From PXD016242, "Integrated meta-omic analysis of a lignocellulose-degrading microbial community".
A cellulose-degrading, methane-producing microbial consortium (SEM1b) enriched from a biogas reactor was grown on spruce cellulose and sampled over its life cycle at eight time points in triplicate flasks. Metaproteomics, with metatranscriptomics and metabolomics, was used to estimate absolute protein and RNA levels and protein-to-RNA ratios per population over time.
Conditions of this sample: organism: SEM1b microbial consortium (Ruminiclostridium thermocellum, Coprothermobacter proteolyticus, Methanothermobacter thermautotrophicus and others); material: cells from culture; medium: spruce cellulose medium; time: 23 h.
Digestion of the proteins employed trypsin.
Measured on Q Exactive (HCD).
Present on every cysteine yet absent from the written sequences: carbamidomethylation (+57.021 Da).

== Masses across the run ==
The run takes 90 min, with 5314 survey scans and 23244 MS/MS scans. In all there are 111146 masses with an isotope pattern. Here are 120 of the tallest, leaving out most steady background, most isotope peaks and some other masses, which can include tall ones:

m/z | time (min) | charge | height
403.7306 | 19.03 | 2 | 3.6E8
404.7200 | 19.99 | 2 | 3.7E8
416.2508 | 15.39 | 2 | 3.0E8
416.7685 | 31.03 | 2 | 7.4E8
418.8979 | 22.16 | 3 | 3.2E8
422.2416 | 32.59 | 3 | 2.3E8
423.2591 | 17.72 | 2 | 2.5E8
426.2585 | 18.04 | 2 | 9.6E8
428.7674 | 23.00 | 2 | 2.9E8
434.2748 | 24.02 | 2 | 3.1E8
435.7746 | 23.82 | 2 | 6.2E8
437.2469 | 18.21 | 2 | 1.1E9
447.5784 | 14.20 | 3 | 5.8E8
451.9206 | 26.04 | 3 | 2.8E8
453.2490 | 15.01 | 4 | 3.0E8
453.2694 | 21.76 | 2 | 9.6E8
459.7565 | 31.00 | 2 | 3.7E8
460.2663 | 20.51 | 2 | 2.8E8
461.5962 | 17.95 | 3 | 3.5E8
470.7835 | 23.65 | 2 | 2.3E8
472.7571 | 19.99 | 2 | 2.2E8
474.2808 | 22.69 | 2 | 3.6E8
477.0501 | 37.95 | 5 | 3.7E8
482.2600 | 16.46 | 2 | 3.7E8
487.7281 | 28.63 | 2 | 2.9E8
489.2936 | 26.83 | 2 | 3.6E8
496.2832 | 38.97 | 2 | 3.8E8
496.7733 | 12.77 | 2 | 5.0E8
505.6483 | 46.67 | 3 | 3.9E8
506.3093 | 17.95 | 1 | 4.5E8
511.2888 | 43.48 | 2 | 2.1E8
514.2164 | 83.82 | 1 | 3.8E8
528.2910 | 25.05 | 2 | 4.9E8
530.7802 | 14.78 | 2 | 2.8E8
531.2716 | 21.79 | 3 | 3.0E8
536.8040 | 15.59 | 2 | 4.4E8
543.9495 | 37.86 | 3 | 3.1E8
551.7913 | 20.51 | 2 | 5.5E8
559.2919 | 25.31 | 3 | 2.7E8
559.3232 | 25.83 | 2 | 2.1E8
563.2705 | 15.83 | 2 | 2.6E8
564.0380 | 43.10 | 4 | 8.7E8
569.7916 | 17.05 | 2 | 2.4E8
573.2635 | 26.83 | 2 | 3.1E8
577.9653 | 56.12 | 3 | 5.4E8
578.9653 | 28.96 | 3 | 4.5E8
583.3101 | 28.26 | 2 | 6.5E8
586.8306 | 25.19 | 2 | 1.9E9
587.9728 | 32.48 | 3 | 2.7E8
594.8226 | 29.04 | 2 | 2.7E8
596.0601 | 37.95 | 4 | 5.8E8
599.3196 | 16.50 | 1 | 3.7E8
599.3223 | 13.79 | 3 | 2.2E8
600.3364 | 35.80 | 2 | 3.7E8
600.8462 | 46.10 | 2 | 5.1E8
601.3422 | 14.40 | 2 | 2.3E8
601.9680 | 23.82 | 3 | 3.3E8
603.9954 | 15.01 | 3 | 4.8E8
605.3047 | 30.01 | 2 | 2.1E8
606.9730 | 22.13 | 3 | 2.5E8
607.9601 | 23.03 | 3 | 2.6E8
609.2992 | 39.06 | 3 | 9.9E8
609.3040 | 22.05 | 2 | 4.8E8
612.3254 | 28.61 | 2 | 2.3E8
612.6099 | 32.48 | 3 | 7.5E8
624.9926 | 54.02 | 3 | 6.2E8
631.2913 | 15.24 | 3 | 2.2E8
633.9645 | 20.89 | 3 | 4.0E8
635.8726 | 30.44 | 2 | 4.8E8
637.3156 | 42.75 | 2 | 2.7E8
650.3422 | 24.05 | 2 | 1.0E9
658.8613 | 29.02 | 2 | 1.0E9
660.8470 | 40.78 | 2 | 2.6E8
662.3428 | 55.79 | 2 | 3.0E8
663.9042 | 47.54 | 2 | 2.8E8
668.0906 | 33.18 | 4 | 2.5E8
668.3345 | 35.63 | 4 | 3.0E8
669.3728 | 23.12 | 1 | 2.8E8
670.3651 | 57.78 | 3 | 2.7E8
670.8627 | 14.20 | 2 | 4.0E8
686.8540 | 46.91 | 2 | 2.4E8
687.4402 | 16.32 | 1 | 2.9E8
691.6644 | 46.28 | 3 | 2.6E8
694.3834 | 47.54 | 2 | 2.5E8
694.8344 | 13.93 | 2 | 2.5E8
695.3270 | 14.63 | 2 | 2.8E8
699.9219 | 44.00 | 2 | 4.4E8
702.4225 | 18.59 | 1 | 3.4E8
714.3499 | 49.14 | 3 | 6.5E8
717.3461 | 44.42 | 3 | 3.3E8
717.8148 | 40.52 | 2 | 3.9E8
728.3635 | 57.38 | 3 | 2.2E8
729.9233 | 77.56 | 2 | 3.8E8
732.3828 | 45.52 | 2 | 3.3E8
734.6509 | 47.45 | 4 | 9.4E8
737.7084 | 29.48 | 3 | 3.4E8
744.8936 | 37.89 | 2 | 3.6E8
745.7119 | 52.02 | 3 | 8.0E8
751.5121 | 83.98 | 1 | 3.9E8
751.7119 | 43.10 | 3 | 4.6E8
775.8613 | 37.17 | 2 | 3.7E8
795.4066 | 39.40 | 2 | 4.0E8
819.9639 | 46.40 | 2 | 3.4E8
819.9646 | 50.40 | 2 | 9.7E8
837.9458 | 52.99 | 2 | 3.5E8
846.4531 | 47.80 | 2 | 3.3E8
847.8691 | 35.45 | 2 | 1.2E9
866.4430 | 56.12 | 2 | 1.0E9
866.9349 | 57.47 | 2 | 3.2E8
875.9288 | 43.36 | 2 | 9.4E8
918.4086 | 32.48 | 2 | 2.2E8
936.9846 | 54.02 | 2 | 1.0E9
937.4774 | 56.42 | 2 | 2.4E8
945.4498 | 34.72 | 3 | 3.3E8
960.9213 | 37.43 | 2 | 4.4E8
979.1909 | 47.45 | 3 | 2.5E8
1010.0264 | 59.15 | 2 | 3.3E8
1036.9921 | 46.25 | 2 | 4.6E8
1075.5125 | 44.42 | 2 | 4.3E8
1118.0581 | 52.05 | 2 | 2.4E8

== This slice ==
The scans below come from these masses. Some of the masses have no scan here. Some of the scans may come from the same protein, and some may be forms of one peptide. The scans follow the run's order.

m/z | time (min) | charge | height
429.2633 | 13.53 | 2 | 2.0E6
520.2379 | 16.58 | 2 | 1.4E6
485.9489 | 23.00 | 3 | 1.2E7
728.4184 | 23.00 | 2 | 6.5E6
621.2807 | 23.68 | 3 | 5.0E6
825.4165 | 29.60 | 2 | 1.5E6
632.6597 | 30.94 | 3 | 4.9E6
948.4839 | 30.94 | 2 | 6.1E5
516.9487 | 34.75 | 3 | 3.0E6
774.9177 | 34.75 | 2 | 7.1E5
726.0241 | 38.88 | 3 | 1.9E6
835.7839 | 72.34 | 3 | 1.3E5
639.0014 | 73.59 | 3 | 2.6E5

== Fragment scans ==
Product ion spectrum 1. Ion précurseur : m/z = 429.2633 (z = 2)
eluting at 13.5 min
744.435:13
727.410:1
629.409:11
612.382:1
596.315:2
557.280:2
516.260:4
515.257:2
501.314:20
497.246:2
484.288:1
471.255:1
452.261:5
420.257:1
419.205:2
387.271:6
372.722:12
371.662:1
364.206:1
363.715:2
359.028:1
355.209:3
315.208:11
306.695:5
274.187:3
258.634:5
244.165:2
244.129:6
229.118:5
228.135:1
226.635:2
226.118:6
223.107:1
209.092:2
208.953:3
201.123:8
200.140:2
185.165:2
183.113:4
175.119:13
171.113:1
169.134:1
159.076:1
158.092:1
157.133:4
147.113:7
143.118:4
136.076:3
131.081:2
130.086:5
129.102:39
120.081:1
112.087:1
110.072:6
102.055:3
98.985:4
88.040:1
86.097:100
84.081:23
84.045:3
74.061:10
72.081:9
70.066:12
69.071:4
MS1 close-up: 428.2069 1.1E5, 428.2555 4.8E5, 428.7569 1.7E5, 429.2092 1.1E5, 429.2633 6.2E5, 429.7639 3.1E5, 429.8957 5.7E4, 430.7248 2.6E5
Call: IDKNIVR
Probability: 0.99
Also possible: n/a
Labelled peaks:
V immonium 72.081
K-17 immonium 84.081
L/I immonium 86.097
D immonium 88.040
R-17 immonium 112.087
y1-17 158.092
y1 175.119
internal NI-28 200.140
a2 201.123
internal NI 228.135
b2 229.118
internal DK 244.129
y2 274.187
y5-17^2 306.695
y5^2 315.208
y6-18^2 363.715
y6-17^2 364.206
y6^2 372.722
y3 387.271
p-18^2 420.257
b4 471.255
y4-17 484.288
y4 501.314
y5-17 612.382
y5 629.409
y6-17 727.410
y6 744.435

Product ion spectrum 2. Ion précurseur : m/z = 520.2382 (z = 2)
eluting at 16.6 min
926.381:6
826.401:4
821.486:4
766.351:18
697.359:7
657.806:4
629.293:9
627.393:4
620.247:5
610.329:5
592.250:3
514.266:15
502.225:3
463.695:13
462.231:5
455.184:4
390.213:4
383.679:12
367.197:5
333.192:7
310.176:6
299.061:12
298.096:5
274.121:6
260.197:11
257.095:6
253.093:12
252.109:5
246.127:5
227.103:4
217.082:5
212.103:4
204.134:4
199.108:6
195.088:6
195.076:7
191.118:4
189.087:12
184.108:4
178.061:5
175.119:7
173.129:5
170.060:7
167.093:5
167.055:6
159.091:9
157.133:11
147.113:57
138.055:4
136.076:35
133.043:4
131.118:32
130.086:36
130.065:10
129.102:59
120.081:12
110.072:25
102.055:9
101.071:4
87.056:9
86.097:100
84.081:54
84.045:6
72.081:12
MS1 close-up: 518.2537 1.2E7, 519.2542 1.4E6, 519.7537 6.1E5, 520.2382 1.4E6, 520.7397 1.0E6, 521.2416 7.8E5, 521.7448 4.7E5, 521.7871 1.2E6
Call: LCHDFGYK
Probability: 0.99
Also possible: n/a
Labelled peaks:
K-17 immonium 84.081
L/I immonium 86.097
H immonium 110.072
F immonium 120.081
y1-18 129.102
y1-17 130.086
C(cam) immonium 133.043
Y immonium 136.076
y1 147.113
a2 246.127
internal HD 253.093
b2 274.121
internal CH 298.096
y2 310.176
y3 367.197
y6^2 383.679
y7-17^2 455.184
y7^2 463.695
y4 514.266
y5 629.293
y6 766.351
y7 926.381

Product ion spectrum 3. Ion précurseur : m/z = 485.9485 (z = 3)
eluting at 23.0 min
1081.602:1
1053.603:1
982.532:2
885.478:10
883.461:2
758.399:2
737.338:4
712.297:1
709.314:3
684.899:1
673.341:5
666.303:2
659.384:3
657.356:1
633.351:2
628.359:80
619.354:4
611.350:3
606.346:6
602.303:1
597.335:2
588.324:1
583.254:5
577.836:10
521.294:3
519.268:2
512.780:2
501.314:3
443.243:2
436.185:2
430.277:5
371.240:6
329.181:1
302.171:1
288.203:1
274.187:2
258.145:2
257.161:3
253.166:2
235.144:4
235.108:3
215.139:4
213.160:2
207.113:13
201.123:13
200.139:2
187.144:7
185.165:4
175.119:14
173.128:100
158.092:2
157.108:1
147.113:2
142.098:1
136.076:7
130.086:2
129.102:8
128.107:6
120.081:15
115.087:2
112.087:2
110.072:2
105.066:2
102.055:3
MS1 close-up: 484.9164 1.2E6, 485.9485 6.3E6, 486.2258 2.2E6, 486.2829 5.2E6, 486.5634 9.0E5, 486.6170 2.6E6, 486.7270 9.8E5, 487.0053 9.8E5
Call: SITLRPEGTAGVVR
Probability: 0.80
Also possible: SLTLRPEGTAGVVR (confidence 0.20)
The I/L forms fit the peaks equally well.
Labelled peaks (first sequence):
E immonium 102.055
R-17 immonium 112.087
y1-18 157.108
y1-17 158.092
a2 173.128
y1 175.119
internal IT-28 187.144
b2 201.123
internal IT 215.139
y2-17 257.161
y2 274.187
b3 302.171
internal TAGV 329.181
internal TLR 371.240
y4 430.277
y9^2 443.243
y5 501.314
y10-17^2 512.780
y10^2 521.294
y11^2 577.836
y12-18^2 619.354
y12^2 628.359
y7 659.384
y13^2 684.899
y9 885.478

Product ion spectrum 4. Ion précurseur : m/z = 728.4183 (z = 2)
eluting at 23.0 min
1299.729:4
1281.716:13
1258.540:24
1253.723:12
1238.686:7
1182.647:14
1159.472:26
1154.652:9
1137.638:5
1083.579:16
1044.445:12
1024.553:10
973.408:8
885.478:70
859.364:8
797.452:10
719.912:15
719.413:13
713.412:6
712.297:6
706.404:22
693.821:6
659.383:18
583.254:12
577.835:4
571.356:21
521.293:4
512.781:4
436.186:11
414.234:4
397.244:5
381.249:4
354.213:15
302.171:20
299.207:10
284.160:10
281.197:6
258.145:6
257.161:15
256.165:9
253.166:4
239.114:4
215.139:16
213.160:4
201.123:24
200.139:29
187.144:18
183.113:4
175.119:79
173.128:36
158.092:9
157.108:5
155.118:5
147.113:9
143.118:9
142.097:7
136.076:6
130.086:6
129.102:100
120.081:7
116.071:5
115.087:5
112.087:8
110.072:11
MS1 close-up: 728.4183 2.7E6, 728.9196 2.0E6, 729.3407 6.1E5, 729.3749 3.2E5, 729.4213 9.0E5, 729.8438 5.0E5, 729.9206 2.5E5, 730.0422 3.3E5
Call: SITLRPEGTAGVVR
Probability: 0.80
Also possible: SLTLRPEGTAGVVR (confidence 0.20)
The I/L forms fit the peaks equally well.
Labelled peaks (first sequence):
R-17 immonium 112.087
y1-18 157.108
y1-17 158.092
a2 173.128
y1 175.119
b2-18 183.113
internal IT-28 187.144
b2 201.123
internal IT 215.139
internal GVV 256.165
y2-17 257.161
b3-18 284.160
b3 302.171
b4-18 397.244
y10-17^2 512.781
y10^2 521.293
b5 571.356
y11^2 577.835
y7 659.383
p-18^2 719.413
p-18^2 iso1 719.912
b7 797.452
y9 885.478
y10-17 1024.553
b11 1083.579
y11-17 1137.638
a12 1154.652
b12 1182.647
y12-17 1238.686
a13 1253.723
b13 1281.716

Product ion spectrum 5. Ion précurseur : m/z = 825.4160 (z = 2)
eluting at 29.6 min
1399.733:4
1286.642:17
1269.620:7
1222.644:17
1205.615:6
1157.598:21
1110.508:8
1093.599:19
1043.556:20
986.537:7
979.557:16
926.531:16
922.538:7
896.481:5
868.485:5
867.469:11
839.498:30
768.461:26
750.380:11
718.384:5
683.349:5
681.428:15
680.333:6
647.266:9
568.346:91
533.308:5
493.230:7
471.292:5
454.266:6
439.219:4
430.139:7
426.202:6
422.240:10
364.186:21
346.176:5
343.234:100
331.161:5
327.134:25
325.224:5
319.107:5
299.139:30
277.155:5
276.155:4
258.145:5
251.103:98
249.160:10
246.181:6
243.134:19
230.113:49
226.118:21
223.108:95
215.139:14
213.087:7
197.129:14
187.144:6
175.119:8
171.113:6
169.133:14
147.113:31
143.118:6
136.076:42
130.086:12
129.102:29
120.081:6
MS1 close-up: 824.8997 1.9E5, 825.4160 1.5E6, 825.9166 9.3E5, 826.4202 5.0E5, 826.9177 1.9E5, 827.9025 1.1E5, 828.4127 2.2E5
Call: SYIENGM[Oxidation]ASLPQPVK
Probability: 0.99
Also possible: n/a
Labelled peaks:
y1-18 129.102
y1-17 130.086
Y immonium 136.076
y1 147.113
internal PV-28 169.133
internal PV 197.129
internal IE-28 215.139
a2 223.108
internal PQ 226.118
internal IE 243.134
y2 246.181
internal YI-28 249.160
b2 251.103
internal YI 277.155
internal NGM[Oxidation] 319.107
y3-18 325.224
y3 343.234
b3-18 346.176
b3 364.186
internal PQPV 422.240
y4-17 454.266
y4 471.292
b4 493.230
y5 568.346
b6-17 647.266
y6 681.428
y7 768.461
y8 839.498
y9-64 922.538
y10-64 979.557
y9 986.537
y10 1043.556
y11-64 1093.599
y11 1157.598
y12-64 1222.644
y12-17 1269.620
y12 1286.642
y13 1399.733

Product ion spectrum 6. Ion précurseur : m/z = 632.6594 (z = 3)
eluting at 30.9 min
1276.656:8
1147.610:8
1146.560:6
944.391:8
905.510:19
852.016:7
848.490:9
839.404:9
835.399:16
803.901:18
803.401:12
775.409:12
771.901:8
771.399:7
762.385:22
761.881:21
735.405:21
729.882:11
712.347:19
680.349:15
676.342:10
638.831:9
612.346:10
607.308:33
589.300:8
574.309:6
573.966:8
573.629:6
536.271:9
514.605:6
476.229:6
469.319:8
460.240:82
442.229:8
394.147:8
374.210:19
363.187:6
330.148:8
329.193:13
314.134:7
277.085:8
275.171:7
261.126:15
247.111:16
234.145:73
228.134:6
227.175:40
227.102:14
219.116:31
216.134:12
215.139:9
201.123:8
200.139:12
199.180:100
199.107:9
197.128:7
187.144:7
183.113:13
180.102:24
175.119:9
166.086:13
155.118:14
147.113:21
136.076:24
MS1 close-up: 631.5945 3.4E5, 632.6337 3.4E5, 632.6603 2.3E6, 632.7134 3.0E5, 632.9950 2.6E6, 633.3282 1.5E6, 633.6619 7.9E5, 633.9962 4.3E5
Call: LLM[Oxidation]VM[Oxidation]ENQGIKFPESK
Probability: 0.99
Also possible: n/a
Labelled peaks:
y1 147.113
internal PE-28 199.107
a2 199.180
y2-18 216.134
internal M[Oxidation]V-28 219.116
internal PE 227.102
b2 227.175
y2 234.145
internal M[Oxidation]V 247.111
internal LM[Oxidation] 261.126
internal M[Oxidation]E 277.085
internal PES 314.134
y3 363.187
b3 374.210
internal M[Oxidation]VM[Oxidation] 394.147
y4-18 442.229
y4 460.240
y10^2 574.309
y5-18 589.300
y5 607.308
y11^2 638.831
y12-64^2 680.349
y12^2 712.347
y13-64^2 729.882
y6 735.405
y13^2 761.881
y13^2 iso1 762.385
y14-64^2 803.401
y14-64^2 iso1 803.901
y14^2 835.399
y7 848.490
y8 905.510
y10 1147.610
y11 1276.656

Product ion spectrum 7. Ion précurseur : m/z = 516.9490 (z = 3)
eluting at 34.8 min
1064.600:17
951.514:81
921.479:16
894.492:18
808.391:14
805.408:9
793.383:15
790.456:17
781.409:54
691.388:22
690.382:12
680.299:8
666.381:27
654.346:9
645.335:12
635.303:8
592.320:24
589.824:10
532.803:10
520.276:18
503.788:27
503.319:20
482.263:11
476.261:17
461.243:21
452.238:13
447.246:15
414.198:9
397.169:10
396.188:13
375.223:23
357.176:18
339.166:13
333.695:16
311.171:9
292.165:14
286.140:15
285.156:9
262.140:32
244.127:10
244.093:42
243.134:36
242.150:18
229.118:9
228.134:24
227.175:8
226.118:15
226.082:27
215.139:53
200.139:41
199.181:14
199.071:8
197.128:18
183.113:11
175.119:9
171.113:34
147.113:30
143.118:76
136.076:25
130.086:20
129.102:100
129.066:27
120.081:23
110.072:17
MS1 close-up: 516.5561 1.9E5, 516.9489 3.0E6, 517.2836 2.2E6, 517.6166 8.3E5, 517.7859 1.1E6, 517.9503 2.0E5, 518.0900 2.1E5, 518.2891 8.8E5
Call: AGLENLGIDYKIDK
Probability: 0.99
Also possible: n/a
Labelled peaks:
b2 129.066
y1-18 129.102
y1-17 130.086
Y immonium 136.076
y1 147.113
b3 242.150
y2-18 244.127
y2 262.140
internal NLG 285.156
internal GID 286.140
y5^2 333.695
internal LEN-18 339.166
internal LEN 357.176
y3 375.223
internal GLEN 414.198
y8^2 476.261
y4 503.319
internal IDYK 520.276
y9^2 532.803
y10^2 589.824
y11-18^2 645.335
y11^2 654.346
y5 666.381
y6 781.409
y7 894.492
y8 951.514
y9 1064.600

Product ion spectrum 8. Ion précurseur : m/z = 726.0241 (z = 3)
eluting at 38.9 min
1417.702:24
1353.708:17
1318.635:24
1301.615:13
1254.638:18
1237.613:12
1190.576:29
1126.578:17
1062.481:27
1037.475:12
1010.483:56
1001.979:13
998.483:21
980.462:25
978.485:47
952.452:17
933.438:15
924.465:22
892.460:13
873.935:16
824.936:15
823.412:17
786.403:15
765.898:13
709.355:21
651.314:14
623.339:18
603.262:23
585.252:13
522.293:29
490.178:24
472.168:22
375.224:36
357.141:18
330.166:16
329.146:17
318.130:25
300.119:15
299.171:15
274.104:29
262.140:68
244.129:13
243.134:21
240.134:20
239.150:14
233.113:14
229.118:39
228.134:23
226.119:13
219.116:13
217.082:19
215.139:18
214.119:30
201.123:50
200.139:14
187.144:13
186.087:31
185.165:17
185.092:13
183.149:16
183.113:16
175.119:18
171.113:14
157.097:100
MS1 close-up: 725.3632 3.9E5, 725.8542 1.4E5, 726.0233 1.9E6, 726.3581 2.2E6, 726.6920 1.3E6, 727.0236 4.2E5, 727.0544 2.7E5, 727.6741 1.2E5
Call: GVGDTTDIVQKEM[Oxidation]YTFLDK
Probability: 0.99
Also possible: n/a
Labelled peaks:
b2 157.097
internal VQ-28 200.139
internal DI-28 201.123
b3 214.119
internal DT 217.082
internal VQ 228.134
internal DI 229.118
y2-18 244.129
y2 262.140
internal GDT 274.104
internal DTT-18 300.119
internal DTT 318.130
b4 329.146
internal TDI 330.166
y3 375.224
y4 522.293
y5 623.339
y10-17^2 651.314
y11^2 709.355
y12^2 765.898
y6 786.403
y13^2 823.412
y14^2 873.935
y15-64^2 892.460
y15^2 924.465
y7 933.438
y17-64^2 978.485
y8-64 998.483
y17-17^2 1001.979
y17^2 1010.483
y8 1062.481
y9-64 1126.578
y9 1190.576
y10-64 1254.638
y10-17 1301.615
y10 1318.635
y11-64 1353.708
y11 1417.702

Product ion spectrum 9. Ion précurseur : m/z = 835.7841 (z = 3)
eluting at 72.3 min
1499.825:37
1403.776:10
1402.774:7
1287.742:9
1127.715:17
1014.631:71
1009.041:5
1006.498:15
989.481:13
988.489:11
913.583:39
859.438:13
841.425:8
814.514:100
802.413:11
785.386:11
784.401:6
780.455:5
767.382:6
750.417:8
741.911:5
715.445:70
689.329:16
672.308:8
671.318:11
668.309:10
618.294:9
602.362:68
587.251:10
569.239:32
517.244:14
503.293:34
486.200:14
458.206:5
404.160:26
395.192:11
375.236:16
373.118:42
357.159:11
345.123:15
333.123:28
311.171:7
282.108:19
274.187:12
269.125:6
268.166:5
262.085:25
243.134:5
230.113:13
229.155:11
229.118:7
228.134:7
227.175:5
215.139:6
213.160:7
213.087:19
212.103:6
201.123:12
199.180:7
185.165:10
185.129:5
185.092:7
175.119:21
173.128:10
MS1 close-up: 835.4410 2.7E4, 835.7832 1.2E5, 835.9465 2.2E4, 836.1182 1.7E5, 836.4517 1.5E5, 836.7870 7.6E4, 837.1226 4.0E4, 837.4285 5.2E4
Call: M[Oxidation]NAALTALGFPDCLTVVLVQTVR
Probability: 0.99
Also possible: n/a
Labelled peaks:
internal TV-28 173.128
y1 175.119
internal PD-28 185.092
internal AL 185.129
internal VL-28 185.165
internal TV 201.123
internal QT-18 212.103
internal PD 213.087
internal VL 213.160
internal LT 215.139
internal VQ 228.134
internal QT 230.113
b2 262.085
b3-64 269.125
y2 274.187
b3 333.123
internal PDC 373.118
y3 375.236
b4 404.160
internal PDCL 486.200
y4 503.293
b5 517.244
internal PDCLT 587.251
y5 602.362
b6 618.294
b7-18 671.318
b7-17 672.308
b7 689.329
y6 715.445
y13^2 750.417
b8-18 784.401
b8-17 785.386
b8 802.413
y7 814.514
b9-18 841.425
b9 859.438
y8 913.583
b10-18 988.489
b10-17 989.481
b10 1006.498
y9 1014.631
y10 1127.715
y11 1287.742
y12 1402.774
y12 iso1 1403.776
y13 1499.825

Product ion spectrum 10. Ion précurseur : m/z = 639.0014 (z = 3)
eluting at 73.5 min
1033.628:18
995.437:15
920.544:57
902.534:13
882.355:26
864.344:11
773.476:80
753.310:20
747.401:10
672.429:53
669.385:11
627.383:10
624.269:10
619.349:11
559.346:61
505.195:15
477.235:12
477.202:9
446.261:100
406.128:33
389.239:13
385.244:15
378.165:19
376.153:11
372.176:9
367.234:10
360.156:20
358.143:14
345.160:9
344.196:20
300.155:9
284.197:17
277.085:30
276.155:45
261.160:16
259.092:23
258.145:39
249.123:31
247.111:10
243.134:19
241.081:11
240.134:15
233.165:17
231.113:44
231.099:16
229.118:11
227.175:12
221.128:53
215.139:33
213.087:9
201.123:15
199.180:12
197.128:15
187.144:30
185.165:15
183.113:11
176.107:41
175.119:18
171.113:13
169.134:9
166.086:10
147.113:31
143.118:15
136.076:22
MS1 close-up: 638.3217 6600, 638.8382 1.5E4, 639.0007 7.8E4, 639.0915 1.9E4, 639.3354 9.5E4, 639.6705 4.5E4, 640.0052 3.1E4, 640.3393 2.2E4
Call: FTEVM[Oxidation]EELFTLLGIEK
Probability: 0.99
Also possible: n/a
Labelled peaks:
internal LG-28 143.118
y1 147.113
internal LG 171.113
internal TL-28 187.144
internal TL-18 197.128
internal LL-28 199.180
internal EV-28 201.123
internal TE-18 213.087
internal TL 215.139
a2 221.128
internal LL 227.175
internal EV 229.118
internal TE 231.099
b2-18 231.113
internal LF-28 233.165
internal EE-18 241.081
internal EL 243.134
internal VM[Oxidation] 247.111
b2 249.123
y2-18 258.145
internal EE 259.092
internal LF 261.160
y2 276.155
internal M[Oxidation]E 277.085
internal LLG 284.197
internal GIE 300.155
internal EVM[Oxidation]-18 358.143
b3-18 360.156
internal EEL 372.176
internal EVM[Oxidation] 376.153
b3 378.165
internal TLLG 385.244
y3 389.239
internal M[Oxidation]EE 406.128
y4 446.261
internal TEVM[Oxidation] 477.202
b4 477.235
internal EVM[Oxidation]E 505.195
y5 559.346
b5 624.269
y6 672.429
b6 753.310
y7 773.476
b7-18 864.344
b7 882.355
y8-18 902.534
y8 920.544
b8 995.437
y9 1033.628

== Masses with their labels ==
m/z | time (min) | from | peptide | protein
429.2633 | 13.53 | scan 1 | IDKNIVR | hisS
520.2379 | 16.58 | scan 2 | LCHDFGYK | hisS
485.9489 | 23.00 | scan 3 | SITLRPEGTAGVVR (I or L uncertain) | hisS
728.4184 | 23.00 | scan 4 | SITLRPEGTAGVVR (I or L uncertain) | hisS
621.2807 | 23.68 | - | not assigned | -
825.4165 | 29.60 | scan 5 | SYIENGM[Oxidation]ASLPQPVK | hisS
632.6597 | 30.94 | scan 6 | LLM[Oxidation]VM[Oxidation]ENQGIKFPESK | hisS
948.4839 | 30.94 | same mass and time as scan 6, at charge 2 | LLM[Oxidation]VM[Oxidation]ENQGIKFPESK | hisS
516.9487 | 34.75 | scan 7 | AGLENLGIDYKIDK | hisS
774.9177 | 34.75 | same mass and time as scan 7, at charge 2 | AGLENLGIDYKIDK | hisS
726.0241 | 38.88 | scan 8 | GVGDTTDIVQKEM[Oxidation]YTFLDK | hisS
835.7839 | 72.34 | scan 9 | M[Oxidation]NAALTALGFPDCLTVVLVQTVR | argS
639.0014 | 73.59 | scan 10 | FTEVM[Oxidation]EELFTLLGIEK | argS

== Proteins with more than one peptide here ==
- Scans 1, 2, 3, 4, 5, 6, 7 and 8: 7 peptides of Histidine--tRNA ligase (hisS, A3DF35, Acetivibrio thermocellus). These scans cover residues 30-37, 53-71, 75-103, 240-257 and 310-325 of its 417 residues.
- Scans 9 and 10: 2 peptides of Arginine--tRNA ligase (argS, B5Y8A2, Coprothermobacter proteolyticus). These scans cover residues 330-352 and 507-522 of its 526 residues.